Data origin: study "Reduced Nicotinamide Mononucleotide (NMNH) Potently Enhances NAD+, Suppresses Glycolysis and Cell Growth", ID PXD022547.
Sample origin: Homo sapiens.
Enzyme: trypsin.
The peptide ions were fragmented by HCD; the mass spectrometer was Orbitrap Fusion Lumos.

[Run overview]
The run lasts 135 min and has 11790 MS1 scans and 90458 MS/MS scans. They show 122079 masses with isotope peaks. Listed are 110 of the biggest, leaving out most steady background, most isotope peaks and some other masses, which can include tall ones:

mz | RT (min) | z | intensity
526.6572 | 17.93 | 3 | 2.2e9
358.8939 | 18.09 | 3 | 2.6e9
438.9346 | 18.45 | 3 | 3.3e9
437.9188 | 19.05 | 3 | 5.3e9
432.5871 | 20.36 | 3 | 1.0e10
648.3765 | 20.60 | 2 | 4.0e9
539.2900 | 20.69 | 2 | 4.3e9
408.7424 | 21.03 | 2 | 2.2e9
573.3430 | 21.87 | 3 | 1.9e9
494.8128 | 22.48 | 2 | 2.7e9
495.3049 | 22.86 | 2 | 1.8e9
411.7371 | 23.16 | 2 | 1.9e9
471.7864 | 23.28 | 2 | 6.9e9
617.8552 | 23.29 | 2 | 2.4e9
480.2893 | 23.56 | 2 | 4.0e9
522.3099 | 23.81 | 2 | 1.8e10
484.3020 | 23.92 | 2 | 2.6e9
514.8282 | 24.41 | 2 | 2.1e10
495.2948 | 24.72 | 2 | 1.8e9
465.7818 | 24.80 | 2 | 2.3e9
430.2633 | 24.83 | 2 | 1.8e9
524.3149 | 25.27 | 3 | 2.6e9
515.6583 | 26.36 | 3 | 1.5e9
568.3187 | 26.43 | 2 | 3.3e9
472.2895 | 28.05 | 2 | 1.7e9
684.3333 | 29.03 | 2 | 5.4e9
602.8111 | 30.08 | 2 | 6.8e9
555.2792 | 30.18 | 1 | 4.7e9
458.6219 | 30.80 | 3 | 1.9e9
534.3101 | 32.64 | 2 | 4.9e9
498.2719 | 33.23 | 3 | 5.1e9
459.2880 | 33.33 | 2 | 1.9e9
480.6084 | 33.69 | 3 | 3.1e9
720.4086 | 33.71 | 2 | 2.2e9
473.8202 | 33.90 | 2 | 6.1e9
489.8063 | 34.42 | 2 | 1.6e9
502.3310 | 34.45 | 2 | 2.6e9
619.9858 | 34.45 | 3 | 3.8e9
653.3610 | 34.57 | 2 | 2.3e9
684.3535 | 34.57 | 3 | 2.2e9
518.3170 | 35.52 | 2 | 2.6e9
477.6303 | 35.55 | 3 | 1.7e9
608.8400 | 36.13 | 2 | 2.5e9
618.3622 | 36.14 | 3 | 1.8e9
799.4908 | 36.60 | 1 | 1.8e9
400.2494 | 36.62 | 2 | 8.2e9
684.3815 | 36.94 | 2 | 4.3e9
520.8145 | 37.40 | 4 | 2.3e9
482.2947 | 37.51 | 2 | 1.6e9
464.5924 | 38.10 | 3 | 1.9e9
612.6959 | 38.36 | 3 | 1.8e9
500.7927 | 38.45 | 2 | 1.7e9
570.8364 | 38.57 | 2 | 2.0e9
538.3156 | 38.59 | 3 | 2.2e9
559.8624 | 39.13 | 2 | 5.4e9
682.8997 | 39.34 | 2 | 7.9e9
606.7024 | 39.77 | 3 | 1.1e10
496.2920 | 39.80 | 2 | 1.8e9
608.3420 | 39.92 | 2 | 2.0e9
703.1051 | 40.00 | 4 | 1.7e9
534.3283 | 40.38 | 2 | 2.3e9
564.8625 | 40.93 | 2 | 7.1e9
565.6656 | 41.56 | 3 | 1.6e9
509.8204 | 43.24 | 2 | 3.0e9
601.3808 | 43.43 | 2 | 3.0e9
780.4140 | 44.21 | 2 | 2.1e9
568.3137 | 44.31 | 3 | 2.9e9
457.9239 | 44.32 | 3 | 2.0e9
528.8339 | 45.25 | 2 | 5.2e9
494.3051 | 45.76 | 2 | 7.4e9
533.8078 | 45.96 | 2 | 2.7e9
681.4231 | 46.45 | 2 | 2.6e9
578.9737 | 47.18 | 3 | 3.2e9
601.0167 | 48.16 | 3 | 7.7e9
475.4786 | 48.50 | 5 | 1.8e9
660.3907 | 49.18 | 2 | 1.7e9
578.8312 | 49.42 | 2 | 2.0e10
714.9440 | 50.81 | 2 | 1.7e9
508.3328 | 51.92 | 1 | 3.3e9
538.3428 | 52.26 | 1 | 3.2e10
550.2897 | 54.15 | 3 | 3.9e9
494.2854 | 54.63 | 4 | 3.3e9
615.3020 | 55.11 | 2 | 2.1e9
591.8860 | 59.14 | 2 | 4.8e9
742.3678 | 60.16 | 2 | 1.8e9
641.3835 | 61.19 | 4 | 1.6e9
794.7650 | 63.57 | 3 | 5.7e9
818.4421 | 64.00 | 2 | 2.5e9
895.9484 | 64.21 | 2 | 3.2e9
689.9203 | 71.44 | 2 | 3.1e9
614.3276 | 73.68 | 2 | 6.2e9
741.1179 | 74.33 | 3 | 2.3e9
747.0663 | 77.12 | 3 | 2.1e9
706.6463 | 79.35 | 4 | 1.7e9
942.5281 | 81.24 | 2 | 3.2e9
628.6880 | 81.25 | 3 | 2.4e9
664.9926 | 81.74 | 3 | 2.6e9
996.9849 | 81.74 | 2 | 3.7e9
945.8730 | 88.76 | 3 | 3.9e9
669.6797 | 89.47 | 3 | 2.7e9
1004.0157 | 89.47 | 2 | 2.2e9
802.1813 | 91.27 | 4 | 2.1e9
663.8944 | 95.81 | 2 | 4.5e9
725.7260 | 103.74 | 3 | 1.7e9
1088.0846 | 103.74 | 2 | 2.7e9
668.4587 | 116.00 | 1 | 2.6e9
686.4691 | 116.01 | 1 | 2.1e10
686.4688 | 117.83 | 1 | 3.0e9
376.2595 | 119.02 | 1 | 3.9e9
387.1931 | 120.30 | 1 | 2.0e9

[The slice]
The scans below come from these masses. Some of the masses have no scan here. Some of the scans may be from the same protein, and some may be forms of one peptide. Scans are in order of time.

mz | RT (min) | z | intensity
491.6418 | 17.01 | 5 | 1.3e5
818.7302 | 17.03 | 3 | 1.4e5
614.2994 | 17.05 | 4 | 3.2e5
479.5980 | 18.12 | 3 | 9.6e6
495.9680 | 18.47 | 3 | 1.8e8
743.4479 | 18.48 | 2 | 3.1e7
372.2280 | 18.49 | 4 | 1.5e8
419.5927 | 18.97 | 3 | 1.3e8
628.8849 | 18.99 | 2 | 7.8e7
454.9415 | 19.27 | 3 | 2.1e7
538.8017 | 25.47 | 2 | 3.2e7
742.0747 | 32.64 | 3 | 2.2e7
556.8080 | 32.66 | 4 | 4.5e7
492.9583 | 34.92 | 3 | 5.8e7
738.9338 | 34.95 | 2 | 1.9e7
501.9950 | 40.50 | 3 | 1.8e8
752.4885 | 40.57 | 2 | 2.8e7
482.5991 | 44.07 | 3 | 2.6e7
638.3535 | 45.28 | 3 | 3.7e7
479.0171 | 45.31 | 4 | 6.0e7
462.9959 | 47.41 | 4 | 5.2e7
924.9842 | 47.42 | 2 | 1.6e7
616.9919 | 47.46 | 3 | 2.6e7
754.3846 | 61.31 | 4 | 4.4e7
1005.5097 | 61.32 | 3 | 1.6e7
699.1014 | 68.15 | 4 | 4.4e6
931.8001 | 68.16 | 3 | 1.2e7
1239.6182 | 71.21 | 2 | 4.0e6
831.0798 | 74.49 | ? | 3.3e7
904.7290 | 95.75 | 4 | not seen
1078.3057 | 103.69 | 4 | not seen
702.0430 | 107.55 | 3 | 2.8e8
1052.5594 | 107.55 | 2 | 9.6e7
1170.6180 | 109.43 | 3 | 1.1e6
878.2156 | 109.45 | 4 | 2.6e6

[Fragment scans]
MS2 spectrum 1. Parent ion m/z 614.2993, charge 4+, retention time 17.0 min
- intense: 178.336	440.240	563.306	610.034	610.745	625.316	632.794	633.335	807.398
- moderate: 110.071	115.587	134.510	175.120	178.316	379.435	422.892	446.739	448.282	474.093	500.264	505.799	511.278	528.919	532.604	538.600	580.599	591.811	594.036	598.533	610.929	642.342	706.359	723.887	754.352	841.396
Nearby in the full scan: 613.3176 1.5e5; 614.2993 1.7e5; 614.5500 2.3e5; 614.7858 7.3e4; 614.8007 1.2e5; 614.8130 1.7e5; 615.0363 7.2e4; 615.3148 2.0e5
Best candidate: [+229.1629]-GNK[+229.1629]HDDGTQSDSENAGAHR - almost certain, 99%
Source protein: Centrosomal protein of 170 kDa (CEP170, Q5SW79)
Fragment ions: 440.240 [y(4)], 625.316 [y(6)], 807.398 [b(11)++], 563.306 [b(6)++], 610.034 [prec-NH3++++], 633.335 [b(8)-H2O++], 538.600 [b(11)+++], 642.342 [b(8)++], 175.120 [y(1)], 754.352 [y(7)], 511.278 [y(5)], 505.799 [b(5)++], 841.396 [y(8)], 448.282 [b(4)++], 110.071 [immonium H], 706.359 [b(9)++], 500.264 [b(10)+++], 591.811 [b(7)++]

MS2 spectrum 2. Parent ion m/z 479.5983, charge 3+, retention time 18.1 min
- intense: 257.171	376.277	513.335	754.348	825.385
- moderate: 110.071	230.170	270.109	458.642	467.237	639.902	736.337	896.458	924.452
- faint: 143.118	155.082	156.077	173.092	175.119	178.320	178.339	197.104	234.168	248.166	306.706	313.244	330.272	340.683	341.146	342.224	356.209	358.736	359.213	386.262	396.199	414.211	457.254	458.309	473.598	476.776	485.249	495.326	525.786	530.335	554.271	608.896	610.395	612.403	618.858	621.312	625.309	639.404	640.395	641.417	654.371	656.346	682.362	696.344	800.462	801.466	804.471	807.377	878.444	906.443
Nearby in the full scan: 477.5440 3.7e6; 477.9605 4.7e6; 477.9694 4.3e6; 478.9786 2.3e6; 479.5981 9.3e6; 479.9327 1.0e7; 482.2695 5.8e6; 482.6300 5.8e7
Best candidate: EAGRAPGDAVHK[+229.1629] - almost certain, 99%
Source protein: Mothers against decapentaplegic homolog 4 (SMAD4, Q13485)
Fragment ions: 754.348 [b(8)], 257.171 [y(2)++], 376.277 [y(1)], 513.335 [y(2)], 825.385 [b(9)], 230.170 [cleaved tag], 110.071 [immonium H], 896.458 [a(10)], 736.337 [b(8)-H2O], 924.452 [b(10)], 467.237 [b(5)-H2O], 270.109 [int. PGD], 807.377 [b(9)-H2O], 341.146 [int. APGD], 414.211 [b(4)], 306.706 [y(3)++], 476.776 [y(7)++], 612.403 [y(3)], 173.092 [a(2)], 342.224 [y(4)++], 495.326 [y(2)-H2O], 396.199 [b(4)-H2O], 618.858 [y(10)++], 485.249 [b(5)], 654.371 [y(11)++], 473.598 [prec-H2O+++], 621.312 [b(7)-H2O], 906.443 [b(10)-H2O], 155.082 [int. PG], 457.254 [a(5)]

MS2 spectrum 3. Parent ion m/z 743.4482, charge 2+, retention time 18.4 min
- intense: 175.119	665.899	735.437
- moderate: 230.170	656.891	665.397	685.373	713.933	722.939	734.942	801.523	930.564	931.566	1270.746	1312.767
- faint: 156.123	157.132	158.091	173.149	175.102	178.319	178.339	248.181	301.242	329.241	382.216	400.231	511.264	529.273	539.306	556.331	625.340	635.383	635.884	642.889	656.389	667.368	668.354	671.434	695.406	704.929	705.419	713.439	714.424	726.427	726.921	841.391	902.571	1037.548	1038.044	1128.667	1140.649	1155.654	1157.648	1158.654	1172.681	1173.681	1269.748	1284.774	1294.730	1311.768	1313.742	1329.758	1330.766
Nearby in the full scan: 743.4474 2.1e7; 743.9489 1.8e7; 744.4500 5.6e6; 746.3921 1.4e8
Best candidate: [+229.1629]-VK[+229.1629]DEPQRR - highly likely, 95%
Source protein: Non-histone chromosomal protein HMG-17 (HMGN2, P05204) (or a close relative)
Fragment ions: 175.119 [y(1)], 801.523 [b(3)], 734.942 [prec-NH3++], 685.373 [y(5)], 230.170 [cleaved tag], 930.564 [b(4)], 1311.768 [b(7)], 556.331 [y(4)], 668.354 [y(5)-NH3], 656.389 [b(7)++], 511.264 [int. EPQR], 539.306 [y(4)-NH3], 902.571 [a(4)], 329.241 [b(1)], 667.368 [y(5)-H2O], 301.242 [a(1)], 1157.648 [y(7)], 158.091 [y(1)-NH3]

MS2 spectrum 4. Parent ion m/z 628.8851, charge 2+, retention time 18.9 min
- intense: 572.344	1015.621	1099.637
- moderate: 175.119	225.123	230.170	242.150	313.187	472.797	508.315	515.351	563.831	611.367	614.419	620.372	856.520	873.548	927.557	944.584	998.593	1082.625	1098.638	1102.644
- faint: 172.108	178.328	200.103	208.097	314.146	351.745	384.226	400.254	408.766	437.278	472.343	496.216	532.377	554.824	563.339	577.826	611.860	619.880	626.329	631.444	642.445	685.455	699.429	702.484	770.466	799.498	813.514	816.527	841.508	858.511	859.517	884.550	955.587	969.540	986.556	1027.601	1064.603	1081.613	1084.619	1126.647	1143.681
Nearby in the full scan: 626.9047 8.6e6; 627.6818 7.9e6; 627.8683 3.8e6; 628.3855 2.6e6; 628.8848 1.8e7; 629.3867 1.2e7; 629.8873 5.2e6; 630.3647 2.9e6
Best candidate: LQAAGNAVK[+229.1629]R - almost certain, 99%
Source protein: Talin-1 (TLN1, Q9Y490) (or a close relative)
Fragment ions: 1015.621 [y(8)], 572.344 [y(9)++], 242.150 [b(2)], 944.584 [y(7)], 873.548 [y(6)], 508.315 [y(8)++], 998.593 [y(8)-NH3], 313.187 [b(3)], 175.119 [y(1)], 620.372 [prec-NH3++], 563.831 [y(9)-NH3++], 856.520 [y(6)-NH3], 230.170 [cleaved tag], 927.557 [y(7)-NH3], 515.351 [y(2)-NH3], 225.123 [b(2)-NH3], 472.797 [y(7)++], 614.419 [y(3)-NH3], 619.880 [prec-H2O++], 685.455 [y(4)-NH3], 816.527 [y(5)], 799.498 [y(5)-NH3], 1126.647 [y(9)-NH3], 702.484 [y(4)], 437.278 [y(6)++], 631.444 [y(3)], 1143.681 [y(9)], 532.377 [y(2)], 400.254 [y(5)-NH3++], 314.146 [int. AAGN], 200.103 [int. QA], 408.766 [y(5)++], 172.108 [int. QA-CO], 626.329 [b(7)], 384.226 [b(4)]

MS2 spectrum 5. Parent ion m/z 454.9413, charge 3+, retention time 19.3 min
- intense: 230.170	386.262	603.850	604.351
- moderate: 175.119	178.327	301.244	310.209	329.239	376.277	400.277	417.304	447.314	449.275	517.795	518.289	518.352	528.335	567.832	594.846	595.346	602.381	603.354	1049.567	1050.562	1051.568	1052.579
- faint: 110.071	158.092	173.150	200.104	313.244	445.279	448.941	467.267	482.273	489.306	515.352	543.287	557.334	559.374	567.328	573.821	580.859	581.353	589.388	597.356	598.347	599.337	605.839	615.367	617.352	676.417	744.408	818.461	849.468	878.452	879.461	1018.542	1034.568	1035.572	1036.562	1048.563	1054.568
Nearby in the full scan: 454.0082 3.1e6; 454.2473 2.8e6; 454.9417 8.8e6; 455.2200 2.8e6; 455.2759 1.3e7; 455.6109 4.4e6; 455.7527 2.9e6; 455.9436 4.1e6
Best candidate: [+229.1629]-VAQSESK[+229.1629]R - almost certain, 99%
Source protein: Centrosomal protein of 170 kDa (CEP170, Q5SW79)
Fragment ions: 230.170 [cleaved tag], 175.119 [y(1)], 400.277 [b(2)], 310.209 [y(3)++], 329.239 [b(1)], 517.795 [y(7)++], 528.335 [b(3)], 301.244 [a(1)], 602.381 [y(3)-NH3], 594.846 [b(7)++], 158.092 [y(1)-NH3], 615.367 [b(4)], 744.408 [b(5)], 448.941 [prec-H2O+++], 1034.568 [y(7)], 515.352 [y(2)-NH3], 818.461 [y(5)-NH3], 597.356 [b(4)-H2O], 482.273 [y(6)++], 598.347 [b(4)-NH3]

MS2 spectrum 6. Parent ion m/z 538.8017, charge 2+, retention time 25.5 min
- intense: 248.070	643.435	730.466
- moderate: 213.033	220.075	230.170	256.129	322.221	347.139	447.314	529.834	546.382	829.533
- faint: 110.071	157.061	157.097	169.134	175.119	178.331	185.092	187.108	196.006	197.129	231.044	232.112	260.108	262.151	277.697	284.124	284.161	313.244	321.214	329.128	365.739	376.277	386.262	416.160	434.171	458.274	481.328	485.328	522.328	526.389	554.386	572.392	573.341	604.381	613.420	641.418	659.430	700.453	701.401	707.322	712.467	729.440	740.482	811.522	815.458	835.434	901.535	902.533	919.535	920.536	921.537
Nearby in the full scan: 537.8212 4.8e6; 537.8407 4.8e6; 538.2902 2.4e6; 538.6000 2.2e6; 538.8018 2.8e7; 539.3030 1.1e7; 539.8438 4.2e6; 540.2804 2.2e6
Best candidate: SC[+57.0215]VSPVK[+229.1629]A - almost certain, 98%
Source protein: Antileukoproteinase (SLPI, P03973)
Fragment ions: 643.435 [y(4)], 730.466 [y(5)], 248.070 [b(2)], 447.314 [y(2)], 829.533 [y(6)], 230.170 [cleaved tag], 347.139 [b(3)], 546.382 [y(3)], 322.221 [y(4)++], 220.075 [a(2)], 641.418 [int. SPVK[+229.1629]], 554.386 [int. PVK[+229.1629]], 187.108 [int. VS], 434.171 [b(4)], 169.134 [int. PV-CO], 232.112 [int. C[+57.0215]V-CO], 416.160 [b(4)-H2O], 365.739 [y(5)++], 329.128 [b(3)-H2O], 157.097 [int. SP-CO], 185.092 [int. SP], 811.522 [y(6)-H2O], 197.129 [int. PV], 284.161 [int. VSP], 260.108 [int. C[+57.0215]V]

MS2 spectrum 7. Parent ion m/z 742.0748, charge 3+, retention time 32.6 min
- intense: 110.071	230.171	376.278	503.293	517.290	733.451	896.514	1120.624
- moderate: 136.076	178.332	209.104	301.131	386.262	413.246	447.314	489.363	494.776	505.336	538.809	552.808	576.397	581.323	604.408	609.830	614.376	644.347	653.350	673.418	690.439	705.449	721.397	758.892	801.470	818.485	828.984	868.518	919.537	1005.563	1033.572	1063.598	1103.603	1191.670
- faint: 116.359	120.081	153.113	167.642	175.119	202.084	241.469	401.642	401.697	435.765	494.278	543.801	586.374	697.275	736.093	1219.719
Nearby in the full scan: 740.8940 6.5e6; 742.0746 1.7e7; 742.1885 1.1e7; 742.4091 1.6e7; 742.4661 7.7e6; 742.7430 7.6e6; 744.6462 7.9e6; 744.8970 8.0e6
Best candidate: FK[+229.1629]VEYHAGGSTQNSIK[+229.1629] - highly likely, 95%; else K[+229.1629]FVEYHAGGSTQNSIK[+229.1629] - less likely, 5%
The order of two neighbouring residues is in doubt.
Source protein: Adenosine kinase (ADK, P55263)
Fragment ions, assuming the first: 733.451 [b(4)], 376.278 [y(1)], 230.171 [cleaved tag], 110.071 [immonium H], 896.514 [b(5)], 1120.624 [y(9)], 517.290 [b(6)++], 576.397 [y(3)], 552.808 [b(7)++], 690.439 [y(4)], 868.518 [a(5)], 505.336 [b(2)], 1191.670 [y(10)], 489.363 [y(2)], 604.408 [b(3)], 581.323 [b(8)++], 136.076 [immonium Y], 1033.572 [b(6)], 1063.598 [y(8)], 301.131 [int. YH], 644.347 [b(10)-H2O++], 705.449 [a(4)], 801.470 [y(5)-NH3], 758.892 [b(12)-H2O++], 919.537 [y(6)], 209.104 [int. HA], 653.350 [b(10)++], 609.830 [b(9)++], 1103.603 [y(9)-NH3], 673.418 [y(4)-NH3], 543.801 [b(7)-H2O++], 202.084 [int. NS], 120.081 [immonium F]

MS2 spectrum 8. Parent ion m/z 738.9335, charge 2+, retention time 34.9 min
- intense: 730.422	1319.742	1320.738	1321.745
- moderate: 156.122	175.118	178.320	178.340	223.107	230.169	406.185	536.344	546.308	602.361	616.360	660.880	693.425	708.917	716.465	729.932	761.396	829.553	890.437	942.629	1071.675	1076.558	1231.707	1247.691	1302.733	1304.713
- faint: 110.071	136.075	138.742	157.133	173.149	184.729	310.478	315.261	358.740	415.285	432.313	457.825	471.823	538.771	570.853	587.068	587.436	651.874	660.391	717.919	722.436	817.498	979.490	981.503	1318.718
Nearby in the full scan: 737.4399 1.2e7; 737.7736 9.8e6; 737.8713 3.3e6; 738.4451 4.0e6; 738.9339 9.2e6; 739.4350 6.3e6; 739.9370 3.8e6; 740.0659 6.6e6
Best candidate: [+229.1629]-K[+229.1629]ELIEC[+57.0215]AR - almost certain, 99%
Source protein: Talin-1 (TLN1, Q9Y490)
Fragment ions: 730.422 [prec-NH3++], 230.169 [cleaved tag], 175.118 [y(1)], 406.185 [y(3)], 729.932 [prec-H2O++], 536.344 [b(5)++], 761.396 [y(6)], 716.465 [b(2)], 1071.675 [b(5)], 1302.733 [b(7)], 616.360 [b(6)++], 829.553 [b(3)], 890.437 [y(7)], 1231.707 [b(6)], 942.629 [b(4)], 471.823 [b(4)++], 651.874 [b(7)++], 587.436 [b(1)]

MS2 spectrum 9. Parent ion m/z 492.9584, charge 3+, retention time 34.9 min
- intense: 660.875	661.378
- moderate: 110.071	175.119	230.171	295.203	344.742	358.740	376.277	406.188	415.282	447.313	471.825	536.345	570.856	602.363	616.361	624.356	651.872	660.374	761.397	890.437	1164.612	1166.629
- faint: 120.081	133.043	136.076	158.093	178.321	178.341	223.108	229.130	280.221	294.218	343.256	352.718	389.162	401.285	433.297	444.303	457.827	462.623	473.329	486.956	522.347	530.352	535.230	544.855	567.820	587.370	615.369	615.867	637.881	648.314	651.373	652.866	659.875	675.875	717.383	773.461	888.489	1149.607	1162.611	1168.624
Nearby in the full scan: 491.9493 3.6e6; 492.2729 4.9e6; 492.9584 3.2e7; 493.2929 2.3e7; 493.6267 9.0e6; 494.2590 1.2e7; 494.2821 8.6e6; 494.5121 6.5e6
The same neutral mass as scan 8, at another charge and at about the same time. Recurring here: that scan's b(4)++, b(5)++, b(6)++, y(1), y(3), y(6) and y(7).
Best candidate: [+229.1629]-K[+229.1629]ELIEC[+57.0215]AR - almost certain, 99%
Source protein: Talin-1 (TLN1, Q9Y490)
Fragment ions: 230.171 [cleaved tag], 536.345 [b(5)++], 415.282 [b(3)++], 175.119 [y(1)], 358.740 [b(2)++], 471.825 [b(4)++], 616.361 [b(6)++], 761.397 [y(6)], 406.188 [y(3)], 890.437 [y(7)], 158.093 [y(1)-NH3], 648.314 [y(5)], 535.230 [y(4)], 294.218 [b(1)++], 133.043 [immonium C(cam)], 486.956 [prec-H2O+++], 389.162 [y(3)-NH3], 229.130 [y(2)-NH3]

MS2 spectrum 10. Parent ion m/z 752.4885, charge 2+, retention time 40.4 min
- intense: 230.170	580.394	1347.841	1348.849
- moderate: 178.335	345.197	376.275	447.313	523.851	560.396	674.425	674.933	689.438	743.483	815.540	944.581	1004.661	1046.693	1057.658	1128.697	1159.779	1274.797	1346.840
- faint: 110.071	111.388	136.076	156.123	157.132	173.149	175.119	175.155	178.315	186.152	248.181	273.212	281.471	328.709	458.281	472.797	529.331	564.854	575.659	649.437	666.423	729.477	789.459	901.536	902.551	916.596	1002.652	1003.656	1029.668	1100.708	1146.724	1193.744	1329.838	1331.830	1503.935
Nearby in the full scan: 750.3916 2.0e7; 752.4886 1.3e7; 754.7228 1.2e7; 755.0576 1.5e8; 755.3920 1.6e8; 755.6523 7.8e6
Best candidate: [+229.1629]-DIK[+229.1629]EIAK[+229.1629] - almost certain, 99%
Source protein: Adenosine kinase (ADK, P55263)
Fragment ions: 580.394 [y(6)++], 230.170 [cleaved tag], 376.275 [y(1)], 944.581 [b(4)], 447.313 [y(2)], 345.197 [b(1)], 815.540 [b(3)], 560.396 [y(3)], 1057.658 [b(5)], 1046.693 [y(5)], 1128.697 [b(6)], 689.438 [y(4)], 1159.779 [y(6)], 523.851 [y(5)++], 743.483 [prec-H2O++], 458.281 [b(2)], 529.331 [b(5)++], 472.797 [b(4)++], 1029.668 [y(5)-NH3], 564.854 [b(6)++], 1100.708 [a(6)]

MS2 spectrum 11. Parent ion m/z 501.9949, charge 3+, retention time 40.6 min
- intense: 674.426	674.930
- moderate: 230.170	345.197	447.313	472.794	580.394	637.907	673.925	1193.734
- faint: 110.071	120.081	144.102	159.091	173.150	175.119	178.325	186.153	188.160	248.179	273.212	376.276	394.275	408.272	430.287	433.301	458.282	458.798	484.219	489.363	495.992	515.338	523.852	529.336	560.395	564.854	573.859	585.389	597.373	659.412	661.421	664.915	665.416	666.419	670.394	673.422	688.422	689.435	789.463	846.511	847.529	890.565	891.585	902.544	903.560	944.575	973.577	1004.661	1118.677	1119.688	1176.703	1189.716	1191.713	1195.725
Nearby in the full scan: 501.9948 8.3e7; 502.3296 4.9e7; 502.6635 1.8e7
The same neutral mass as scan 10, in a different charge state and at about the same time. Shared peaks include that scan's b(5)++, b(6)++, y(1), y(2), y(3), y(4), y(5)++ and y(6)++.
Best candidate: [+229.1629]-DIK[+229.1629]EIAK[+229.1629] - almost certain, 99%
Source protein: Adenosine kinase (ADK, P55263)
Fragment ions: 230.170 [cleaved tag], 580.394 [y(6)++], 472.794 [b(4)++], 345.197 [b(1)], 447.313 [y(2)], 689.435 [y(4)], 376.276 [y(1)], 560.395 [y(3)], 529.336 [b(5)++], 564.854 [b(6)++], 523.852 [y(5)++], 458.282 [b(2)], 495.992 [prec-H2O+++], 408.272 [b(3)++], 430.287 [a(2)], 944.575 [b(4)], 515.338 [y(5)-NH3++]

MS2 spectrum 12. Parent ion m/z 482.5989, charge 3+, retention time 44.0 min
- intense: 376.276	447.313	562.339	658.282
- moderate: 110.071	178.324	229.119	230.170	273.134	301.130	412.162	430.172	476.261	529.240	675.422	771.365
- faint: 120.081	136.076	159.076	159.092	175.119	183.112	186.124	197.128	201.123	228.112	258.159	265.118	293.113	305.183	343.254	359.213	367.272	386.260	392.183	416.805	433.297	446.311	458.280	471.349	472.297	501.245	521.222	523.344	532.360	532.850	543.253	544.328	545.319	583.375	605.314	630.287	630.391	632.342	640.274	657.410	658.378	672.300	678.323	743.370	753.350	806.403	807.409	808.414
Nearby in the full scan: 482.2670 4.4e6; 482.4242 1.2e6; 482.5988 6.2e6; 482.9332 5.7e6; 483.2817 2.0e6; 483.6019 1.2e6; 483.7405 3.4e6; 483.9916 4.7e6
Best candidate: HYEVEILDAK[+229.1629] - almost certain, 99%
Source protein: Very-long-chain enoyl-CoA reductase (TECR, Q9NZ01)
Fragment ions: 562.339 [y(3)], 447.313 [y(2)], 658.282 [b(5)], 376.276 [y(1)], 301.130 [b(2)], 230.170 [cleaved tag], 110.071 [immonium H], 529.240 [b(4)], 412.162 [b(3)-H2O], 430.172 [b(3)], 771.365 [b(6)], 273.134 [a(2)], 675.422 [y(4)], 229.119 [int. EV], 743.370 [a(6)], 630.287 [a(5)], 136.076 [immonium Y], 293.113 [int. YE], 544.328 [y(3)-H2O], 501.245 [a(4)], 201.123 [int. EV-CO], 657.410 [y(4)-H2O], 640.274 [b(5)-H2O], 392.183 [int. YEV], 521.222 [int. YEVE], 753.350 [b(6)-H2O], 265.118 [int. YE-CO]

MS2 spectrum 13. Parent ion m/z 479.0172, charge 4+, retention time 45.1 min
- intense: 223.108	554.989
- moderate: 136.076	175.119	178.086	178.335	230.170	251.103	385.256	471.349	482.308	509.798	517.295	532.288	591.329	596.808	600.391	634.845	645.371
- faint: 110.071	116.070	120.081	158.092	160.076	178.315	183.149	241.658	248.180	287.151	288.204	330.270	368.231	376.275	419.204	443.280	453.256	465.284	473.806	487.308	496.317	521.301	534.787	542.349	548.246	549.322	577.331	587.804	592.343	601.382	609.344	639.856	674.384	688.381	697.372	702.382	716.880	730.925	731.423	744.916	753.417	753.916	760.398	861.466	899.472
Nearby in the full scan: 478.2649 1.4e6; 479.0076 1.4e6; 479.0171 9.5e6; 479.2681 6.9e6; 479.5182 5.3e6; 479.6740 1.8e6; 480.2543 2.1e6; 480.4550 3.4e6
Best candidate: SYLK[+229.1629]EFRDYPPLR - almost certain, 99%
Source protein: Very-long-chain enoyl-CoA reductase (TECR, Q9NZ01)
Fragment ions: 223.108 [a(2)], 554.989 [y(11)+++], 532.288 [y(8)++], 230.170 [cleaved tag], 136.076 [immonium Y], 175.119 [y(1)], 517.295 [y(10)+++], 385.256 [y(3)], 645.371 [y(5)], 482.308 [y(4)], 634.845 [b(8)++], 596.808 [y(9)++], 600.391 [int. LK[+229.1629]E], 471.349 [int. LK[+229.1629]], 251.103 [b(2)], 487.308 [int. K[+229.1629]E], 760.398 [y(6)], 120.081 [immonium F], 609.344 [y(12)+++], 577.331 [b(7)++], 465.284 [y(4)-NH3], 158.092 [y(1)-NH3], 368.231 [y(3)-NH3], 587.804 [y(9)-H2O++], 241.658 [y(4)++], 548.246 [int. EFRD], 419.204 [int. FRD], 861.466 [b(12)-NH3++], 288.204 [y(2)], 899.472 [y(7)-NH3]

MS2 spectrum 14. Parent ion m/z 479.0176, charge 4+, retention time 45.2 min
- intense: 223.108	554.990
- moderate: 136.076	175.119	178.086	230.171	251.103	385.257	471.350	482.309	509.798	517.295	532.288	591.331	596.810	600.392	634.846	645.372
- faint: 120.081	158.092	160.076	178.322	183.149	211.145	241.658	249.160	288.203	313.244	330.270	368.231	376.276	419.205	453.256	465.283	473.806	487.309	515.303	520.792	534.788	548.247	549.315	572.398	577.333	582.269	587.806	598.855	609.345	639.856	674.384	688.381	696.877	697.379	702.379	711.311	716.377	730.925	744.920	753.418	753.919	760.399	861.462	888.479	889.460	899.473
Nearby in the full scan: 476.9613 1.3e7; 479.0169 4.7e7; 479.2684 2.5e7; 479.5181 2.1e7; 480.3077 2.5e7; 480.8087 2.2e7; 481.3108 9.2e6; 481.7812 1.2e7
Same precursor as scan 13 and at about the same time. The peaks in common include scan 13's y(4)++, y(5), y(6), y(8)++, y(9)++, y(10)+++, y(11)+++ and y(12)+++.
Best candidate: SYLK[+229.1629]EFRDYPPLR - almost certain, 99%
Source protein: Very-long-chain enoyl-CoA reductase (TECR, Q9NZ01)
Fragment ions: 223.108 [a(2)], 554.990 [y(11)+++], 532.288 [y(8)++], 136.076 [immonium Y], 175.119 [y(1)], 230.171 [cleaved tag], 517.295 [y(10)+++], 385.257 [y(3)], 645.372 [y(5)], 482.309 [y(4)], 634.846 [b(8)++], 596.810 [y(9)++], 251.103 [b(2)], 471.350 [int. LK[+229.1629]], 600.392 [int. LK[+229.1629]E], 487.309 [int. K[+229.1629]E], 760.399 [y(6)], 120.081 [immonium F], 577.333 [b(7)++], 609.345 [y(12)+++], 368.231 [y(3)-NH3], 241.658 [y(4)++], 158.092 [y(1)-NH3], 465.283 [y(4)-NH3], 861.462 [b(12)-NH3++], 587.806 [y(9)-H2O++], 548.247 [int. EFRD], 419.205 [int. FRD], 716.377 [b(9)++], 582.269 [int. FRDY], 183.149 [int. PL-CO], 288.203 [y(2)], 211.145 [int. PL], 899.473 [y(7)-NH3]

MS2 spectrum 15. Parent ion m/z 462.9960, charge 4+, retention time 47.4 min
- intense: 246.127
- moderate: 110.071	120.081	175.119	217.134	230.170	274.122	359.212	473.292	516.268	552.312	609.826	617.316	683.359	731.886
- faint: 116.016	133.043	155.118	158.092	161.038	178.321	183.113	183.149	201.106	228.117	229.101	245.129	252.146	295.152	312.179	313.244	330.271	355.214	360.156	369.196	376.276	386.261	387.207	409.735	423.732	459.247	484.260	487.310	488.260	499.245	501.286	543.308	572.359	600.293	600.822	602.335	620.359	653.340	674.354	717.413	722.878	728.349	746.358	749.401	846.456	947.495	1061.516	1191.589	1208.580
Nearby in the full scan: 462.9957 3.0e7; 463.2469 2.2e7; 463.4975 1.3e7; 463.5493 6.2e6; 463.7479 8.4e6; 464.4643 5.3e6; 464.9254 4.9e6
Best candidate: C[+57.0215]ILPFDK[+229.1629]ETGFHR - almost certain, 99%
Source protein: SRA stem-loop-interacting RNA-binding protein, mitochondrial (SLIRP, Q9GZT3)
Fragment ions: 246.127 [a(2)], 230.170 [cleaved tag], 683.359 [y(9)++], 609.826 [y(8)++], 274.122 [b(2)], 516.268 [y(4)], 120.081 [immonium F], 552.312 [b(7)++], 175.119 [y(1)], 617.316 [y(5)], 217.134 [int. PF-CO], 473.292 [int. DK[+229.1629]], 110.071 [immonium H], 731.886 [y(10)++], 359.212 [a(3)], 674.354 [y(9)-H2O++], 387.207 [b(3)], 133.043 [a(1)], 312.179 [y(2)], 746.358 [b(6)], 360.156 [int. PFD], 717.413 [int. PFDK[+229.1629]], 600.822 [y(8)-H2O++], 459.247 [y(3)], 488.260 [y(10)+++], 602.335 [int. DK[+229.1629]E], 295.152 [y(2)-NH3], 620.359 [int. FDK[+229.1629]], 487.310 [int. K[+229.1629]E], 846.456 [int. PFDK[+229.1629]E], 543.308 [b(7)-H2O++], 484.260 [b(4)], 749.401 [int. FDK[+229.1629]E], 245.129 [int. PF], 728.349 [b(6)-H2O], 369.196 [b(3)-H2O], 600.293 [y(5)-NH3], 158.092 [y(1)-NH3], 722.878 [y(10)-H2O++], 499.245 [y(4)-NH3]

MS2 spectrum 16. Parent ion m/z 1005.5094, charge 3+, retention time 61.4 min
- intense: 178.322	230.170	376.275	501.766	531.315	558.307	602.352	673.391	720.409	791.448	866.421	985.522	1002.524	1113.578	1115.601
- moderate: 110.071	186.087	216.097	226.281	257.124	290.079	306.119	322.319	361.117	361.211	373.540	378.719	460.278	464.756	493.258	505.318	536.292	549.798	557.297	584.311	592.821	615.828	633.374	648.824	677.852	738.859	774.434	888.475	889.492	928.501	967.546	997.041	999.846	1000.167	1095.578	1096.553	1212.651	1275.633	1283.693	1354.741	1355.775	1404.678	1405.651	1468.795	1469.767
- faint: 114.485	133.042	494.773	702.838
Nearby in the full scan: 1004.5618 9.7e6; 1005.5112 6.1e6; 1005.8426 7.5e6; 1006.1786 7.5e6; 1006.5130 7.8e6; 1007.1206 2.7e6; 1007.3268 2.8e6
Best candidate: [+229.1629]-MVAAATNNLC[+57.0215]EAANAAVQGHASQEK[+229.1629] - almost certain, 99%
Source protein: Talin-1 (TLN1, Q9Y490)
Fragment ions: 791.448 [y(5)], 673.391 [b(5)], 985.522 [y(7)], 720.409 [y(4)], 1115.601 [b(9)], 602.352 [b(4)], 1002.524 [b(8)], 230.170 [cleaved tag], 376.275 [y(1)], 531.315 [b(3)], 1113.578 [y(8)], 774.434 [b(6)], 460.278 [b(2)], 928.501 [y(6)], 1212.651 [y(9)], 361.211 [b(1)], 493.258 [y(7)++], 1283.693 [y(10)], 888.475 [b(7)], 361.117 [int. C[+57.0215]EA], 290.079 [int. C[+57.0215]E], 110.071 [immonium H], 464.756 [y(6)++], 1096.553 [y(8)-NH3], 1354.741 [y(11)], 186.087 [int. AN], 505.318 [y(2)], 1095.578 [y(8)-H2O], 1404.678 [b(11)], 633.374 [y(3)], 999.846 [prec-NH3+++], 1275.633 [b(10)], 257.124 [int. AAN], 557.297 [y(8)++], 216.097 [int. TN], 133.042 [immonium C(cam)]

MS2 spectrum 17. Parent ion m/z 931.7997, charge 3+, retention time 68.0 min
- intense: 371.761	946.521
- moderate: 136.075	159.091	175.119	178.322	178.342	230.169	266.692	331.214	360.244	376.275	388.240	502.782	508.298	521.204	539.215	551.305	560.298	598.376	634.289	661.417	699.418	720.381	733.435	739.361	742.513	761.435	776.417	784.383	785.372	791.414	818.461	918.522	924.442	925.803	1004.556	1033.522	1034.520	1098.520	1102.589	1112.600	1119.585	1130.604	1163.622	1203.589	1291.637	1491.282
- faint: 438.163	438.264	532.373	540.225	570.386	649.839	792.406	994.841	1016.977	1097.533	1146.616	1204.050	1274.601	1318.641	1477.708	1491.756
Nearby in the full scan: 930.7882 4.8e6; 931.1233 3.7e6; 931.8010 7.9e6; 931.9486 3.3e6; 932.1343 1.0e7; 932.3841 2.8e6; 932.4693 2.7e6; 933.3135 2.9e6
Best candidate: [+229.1629]-GTPLYGQPSWWGDDEVDEK[+229.1629]R - almost certain, 99%
Source protein: Centrosomal protein of 170 kDa (CEP170, Q5SW79)
Fragment ions: 946.521 [b(7)], 924.442 [y(13)++], 136.075 [immonium Y], 230.169 [cleaved tag], 598.376 [b(4)], 159.091 [immonium W], 331.214 [y(3)++], 1291.637 [y(9)], 388.240 [b(2)], 761.435 [b(5)], 1098.520 [y(16)++], 502.782 [y(6)++], 818.461 [b(6)], 925.803 [prec-H2O+++], 1203.589 [y(18)++], 560.298 [y(7)++], 266.692 [y(2)++], 175.119 [y(1)], 360.244 [a(2)], 1119.585 [y(7)], 1130.604 [b(9)], 918.522 [a(7)], 739.361 [y(10)++], 1112.600 [b(9)-H2O], 661.417 [y(3)], 1004.556 [y(6)], 438.264 [y(5)++], 1477.708 [y(10)], 532.373 [y(2)], 1274.601 [y(9)-NH3], 1016.977 [y(15)++]

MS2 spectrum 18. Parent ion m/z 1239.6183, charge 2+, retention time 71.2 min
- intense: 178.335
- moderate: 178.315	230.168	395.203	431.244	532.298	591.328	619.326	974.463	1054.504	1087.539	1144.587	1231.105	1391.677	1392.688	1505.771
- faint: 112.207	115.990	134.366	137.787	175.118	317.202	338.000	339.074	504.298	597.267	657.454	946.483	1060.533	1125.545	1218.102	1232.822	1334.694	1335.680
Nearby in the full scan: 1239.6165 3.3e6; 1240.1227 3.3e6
Best candidate: [+229.1629]-SNTSPEELGPLANQLTSDYGR - almost certain, 99%
Source protein: Talin-1 (TLN1, Q9Y490)
Fragment ions: 395.203 [y(3)], 619.326 [b(4)], 1231.105 [prec-NH3++], 1392.688 [y(13) isotope], 230.168 [cleaved tag], 974.463 [b(7)], 1087.539 [b(8)], 532.298 [b(3)], 1391.677 [y(13)], 591.328 [a(4)], 431.244 [b(2)], 1144.587 [b(9)], 317.202 [b(1)], 504.298 [a(3)], 1334.694 [y(12)], 597.267 [y(5)], 175.118 [y(1)]

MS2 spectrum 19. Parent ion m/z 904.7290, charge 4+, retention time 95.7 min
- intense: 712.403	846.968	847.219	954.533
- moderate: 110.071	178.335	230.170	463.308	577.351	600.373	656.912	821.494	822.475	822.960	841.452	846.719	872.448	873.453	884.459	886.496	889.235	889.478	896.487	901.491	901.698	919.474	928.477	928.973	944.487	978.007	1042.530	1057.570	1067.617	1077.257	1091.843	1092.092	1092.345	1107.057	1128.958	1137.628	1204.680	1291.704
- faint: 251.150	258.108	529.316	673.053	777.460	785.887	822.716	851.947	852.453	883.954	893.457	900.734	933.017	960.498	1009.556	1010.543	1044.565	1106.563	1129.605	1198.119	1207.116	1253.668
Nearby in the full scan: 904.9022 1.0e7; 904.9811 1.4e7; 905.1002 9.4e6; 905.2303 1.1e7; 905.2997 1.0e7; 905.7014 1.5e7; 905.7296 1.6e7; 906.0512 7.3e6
Best candidate: [+229.1629]-EGISQEALHTQM[+15.9949]LTAVQEISHLIEPLANAAR - highly likely, 90%
Source protein: Talin-1 (TLN1, Q9Y490)
Fragment ions: 954.533 [y(9)], 712.403 [y(7)], 110.071 [immonium H], 1067.617 [y(10)], 841.452 [y(8)], 944.487 [b(7)], 1057.570 [b(8)], 230.170 [cleaved tag], 873.453 [b(6)], 1291.704 [y(12)], 919.474 [b(15)-H2O++], 928.973 [b(15)++ isotope], 978.007 [b(16)++], 1107.057 [b(18)++ isotope], 1204.680 [y(11)], 884.459 [b(14)-H2O++ isotope], 928.477 [b(15)++], 785.887 [b(12)++], 529.316 [b(3)], 1106.563 [b(18)++], 883.954 [b(14)-H2O++]

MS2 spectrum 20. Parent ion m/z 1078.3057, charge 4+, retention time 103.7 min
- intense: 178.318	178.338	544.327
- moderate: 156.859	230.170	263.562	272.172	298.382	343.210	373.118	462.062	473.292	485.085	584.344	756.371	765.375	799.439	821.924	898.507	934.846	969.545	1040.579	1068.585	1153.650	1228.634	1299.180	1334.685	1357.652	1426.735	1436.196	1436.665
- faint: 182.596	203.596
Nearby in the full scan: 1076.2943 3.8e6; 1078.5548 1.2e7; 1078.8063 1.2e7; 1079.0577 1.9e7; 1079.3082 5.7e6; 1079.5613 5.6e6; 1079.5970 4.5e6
Best candidate: DK[+229.1629]APGQLEC[+57.0215]ETAIAALNSC[+57.0215]LRDLDQASLAAVSQQLAPR - highly likely, 90%
Source protein: Talin-1 (TLN1, Q9Y490)
Fragment ions: 544.327 [b(3)], 799.439 [y(7)], 272.172 [y(2)], 1040.579 [y(10)], 343.210 [y(3)], 756.371 [b(12)-H2O++], 765.375 [b(12)++], 1334.685 [y(25)++], 1068.585 [b(8)], 969.545 [y(9)], 898.507 [y(8)], 230.170 [cleaved tag], 1357.652 [b(10)], 1153.650 [y(11)], 1436.196 [b(24)++], 1426.735 [y(27)++], 821.924 [b(13)++], 1299.180 [y(24)++], 584.344 [y(5)], 1228.634 [b(9)], 473.292 [b(2)]

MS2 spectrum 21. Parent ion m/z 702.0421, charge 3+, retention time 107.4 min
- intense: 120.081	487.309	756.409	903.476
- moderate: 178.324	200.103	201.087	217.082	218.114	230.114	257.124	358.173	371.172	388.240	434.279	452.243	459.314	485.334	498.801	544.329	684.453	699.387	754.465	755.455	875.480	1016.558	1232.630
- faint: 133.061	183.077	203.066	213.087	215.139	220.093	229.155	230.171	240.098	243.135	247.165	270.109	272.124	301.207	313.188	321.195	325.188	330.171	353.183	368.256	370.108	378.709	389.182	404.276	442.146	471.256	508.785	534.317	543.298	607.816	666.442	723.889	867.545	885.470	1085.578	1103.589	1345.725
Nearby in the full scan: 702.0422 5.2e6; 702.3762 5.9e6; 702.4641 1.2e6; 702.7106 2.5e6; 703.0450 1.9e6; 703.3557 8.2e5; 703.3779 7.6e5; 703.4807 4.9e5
Best candidate: [+229.1629]-AATAPLLEAVDNLSAFASN - highly likely, 90%
Source protein: Talin-1 (TLN1, Q9Y490)
Fragment ions: 120.081 [immonium F], 754.465 [b(6)], 544.329 [b(4)], 133.061 [y(1)], 220.093 [y(2)], 230.171 [cleaved tag], 301.207 [b(1)], 867.545 [b(7)], 203.066 [y(2)-NH3]

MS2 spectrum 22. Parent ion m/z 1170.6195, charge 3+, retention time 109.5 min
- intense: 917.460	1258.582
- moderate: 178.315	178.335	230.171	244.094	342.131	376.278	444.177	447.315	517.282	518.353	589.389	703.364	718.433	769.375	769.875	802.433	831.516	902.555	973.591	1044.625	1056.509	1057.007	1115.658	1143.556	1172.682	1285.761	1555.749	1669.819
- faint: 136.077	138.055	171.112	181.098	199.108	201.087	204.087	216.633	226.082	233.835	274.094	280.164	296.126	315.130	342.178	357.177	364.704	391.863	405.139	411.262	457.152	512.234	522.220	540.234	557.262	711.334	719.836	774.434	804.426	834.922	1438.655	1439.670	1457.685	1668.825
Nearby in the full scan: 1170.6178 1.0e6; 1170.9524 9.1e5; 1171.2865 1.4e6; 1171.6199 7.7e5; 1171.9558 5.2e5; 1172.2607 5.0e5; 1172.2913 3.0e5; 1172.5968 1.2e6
Best candidate: [+229.1629]-GTEWVDPEDPTVIAENELLGAAAAIEAAAK[+229.1629] - almost certain, 99%
Source protein: Talin-1 (TLN1, Q9Y490)
Fragment ions: 917.460 [b(6)], 1258.582 [b(9)], 1172.682 [y(11)], 447.315 [y(2)], 376.278 [y(1)], 902.555 [y(7)], 802.433 [b(5)], 718.433 [y(5)], 589.389 [y(4)], 518.353 [y(3)], 973.591 [y(8)], 831.516 [y(6)], 1044.625 [y(9)], 1143.556 [b(8)], 517.282 [b(3)], 1115.658 [y(10)], 703.364 [b(4)], 230.171 [cleaved tag], 1285.761 [y(12)], 342.131 [int. DPE], 1555.749 [b(12)], 444.177 [int. AENE], 244.094 [int. EN], 540.234 [int. PEDPT], 357.177 [int. NEL], 181.098 [int. PT-H2O], 774.434 [a(5)], 1668.825 [b(13)], 199.108 [int. PT], 411.262 [int. PTVI], 201.087 [int. AE], 226.082 [int. EN-H2O], 315.130 [int. AEN], 171.112 [int. LG]

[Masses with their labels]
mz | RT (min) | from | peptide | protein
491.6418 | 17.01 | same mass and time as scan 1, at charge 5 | [+229.1629]-GNK[+229.1629]HDDGTQSDSENAGAHR | CEP170
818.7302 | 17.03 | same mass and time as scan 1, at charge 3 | [+229.1629]-GNK[+229.1629]HDDGTQSDSENAGAHR | CEP170
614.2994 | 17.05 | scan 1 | [+229.1629]-GNK[+229.1629]HDDGTQSDSENAGAHR | CEP170
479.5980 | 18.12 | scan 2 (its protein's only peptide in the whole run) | EAGRAPGDAVHK[+229.1629] | SMAD4 (rests on one peptide)
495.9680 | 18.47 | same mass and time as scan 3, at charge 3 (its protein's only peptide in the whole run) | [+229.1629]-VK[+229.1629]DEPQRR | HMGN2 (or a close relative) (rests on one peptide)
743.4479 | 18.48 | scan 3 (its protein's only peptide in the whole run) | [+229.1629]-VK[+229.1629]DEPQRR | HMGN2 (or a close relative) (rests on one peptide)
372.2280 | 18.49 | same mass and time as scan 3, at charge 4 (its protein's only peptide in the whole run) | [+229.1629]-VK[+229.1629]DEPQRR | HMGN2 (or a close relative) (rests on one peptide)
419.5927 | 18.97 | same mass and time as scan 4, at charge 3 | LQAAGNAVK[+229.1629]R | TLN1 (or a close relative)
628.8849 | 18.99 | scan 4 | LQAAGNAVK[+229.1629]R | TLN1 (or a close relative)
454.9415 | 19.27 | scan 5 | [+229.1629]-VAQSESK[+229.1629]R | CEP170
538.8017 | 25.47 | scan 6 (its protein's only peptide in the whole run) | SC[+57.0215]VSPVK[+229.1629]A | SLPI (rests on one peptide)
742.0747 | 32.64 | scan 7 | FK[+229.1629]VEYHAGGSTQNSIK[+229.1629] | ADK
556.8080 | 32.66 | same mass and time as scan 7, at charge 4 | FK[+229.1629]VEYHAGGSTQNSIK[+229.1629] | ADK
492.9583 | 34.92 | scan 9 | [+229.1629]-K[+229.1629]ELIEC[+57.0215]AR | TLN1
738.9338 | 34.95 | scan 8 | [+229.1629]-K[+229.1629]ELIEC[+57.0215]AR | TLN1
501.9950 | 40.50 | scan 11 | [+229.1629]-DIK[+229.1629]EIAK[+229.1629] | ADK
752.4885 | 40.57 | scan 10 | [+229.1629]-DIK[+229.1629]EIAK[+229.1629] | ADK
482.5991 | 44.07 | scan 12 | HYEVEILDAK[+229.1629] | TECR
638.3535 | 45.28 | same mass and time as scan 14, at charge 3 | SYLK[+229.1629]EFRDYPPLR | TECR
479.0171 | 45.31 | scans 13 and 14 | SYLK[+229.1629]EFRDYPPLR | TECR
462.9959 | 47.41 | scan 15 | C[+57.0215]ILPFDK[+229.1629]ETGFHR | SLIRP
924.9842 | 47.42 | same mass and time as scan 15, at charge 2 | C[+57.0215]ILPFDK[+229.1629]ETGFHR | SLIRP
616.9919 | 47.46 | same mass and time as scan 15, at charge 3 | C[+57.0215]ILPFDK[+229.1629]ETGFHR | SLIRP
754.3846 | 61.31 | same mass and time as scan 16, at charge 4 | [+229.1629]-MVAAATNNLC[+57.0215]EAANAAVQGHASQEK[+229.1629] | TLN1
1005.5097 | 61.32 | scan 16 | [+229.1629]-MVAAATNNLC[+57.0215]EAANAAVQGHASQEK[+229.1629] | TLN1
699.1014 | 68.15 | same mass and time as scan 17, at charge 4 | [+229.1629]-GTPLYGQPSWWGDDEVDEK[+229.1629]R | CEP170
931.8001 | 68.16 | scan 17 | [+229.1629]-GTPLYGQPSWWGDDEVDEK[+229.1629]R | CEP170
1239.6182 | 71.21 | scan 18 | [+229.1629]-SNTSPEELGPLANQLTSDYGR | TLN1
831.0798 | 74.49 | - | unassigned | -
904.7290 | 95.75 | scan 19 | [+229.1629]-EGISQEALHTQM[+15.9949]LTAVQEISHLIEPLANAAR | TLN1
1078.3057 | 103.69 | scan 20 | DK[+229.1629]APGQLEC[+57.0215]ETAIAALNSC[+57.0215]LRDLDQASLAAVSQQLAPR | TLN1
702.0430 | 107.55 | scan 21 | [+229.1629]-AATAPLLEAVDNLSAFASN | TLN1
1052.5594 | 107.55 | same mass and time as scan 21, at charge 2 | [+229.1629]-AATAPLLEAVDNLSAFASN | TLN1
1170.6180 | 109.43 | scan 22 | [+229.1629]-GTEWVDPEDPTVIAENELLGAAAAIEAAAK[+229.1629] | TLN1
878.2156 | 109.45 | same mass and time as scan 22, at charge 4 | [+229.1629]-GTEWVDPEDPTVIAENELLGAAAAIEAAAK[+229.1629] | TLN1

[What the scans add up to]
- Scans 1, 5 and 17: 3 peptides of Centrosomal protein of 170 kDa (CEP170, Q5SW79). These scans cover residues 173-192, 370-388 and 802-809 of its 1584 residues.
- Scans 4, 8, 9, 16, 18, 19, 20, 21 and 22: 8 peptides of Talin-1 (TLN1, Q9Y490). These scans cover residues 1560-1578, 1653-1721, 1875-1895, 1948-1955, 2292-2321, 2399-2423 and 2456-2465 of its 2541 residues. 1 of the peptides could also come from a close relative.
- Scans 7, 10 and 11: 2 peptides of Adenosine kinase (ADK, P55263). These scans cover residues 73-88 and 257-263 of its 362 residues.
- Scans 12, 13 and 14: 2 peptides of Very-long-chain enoyl-CoA reductase (TECR, Q9NZ01). These scans cover residues 3-12 and 288-300 of its 308 residues.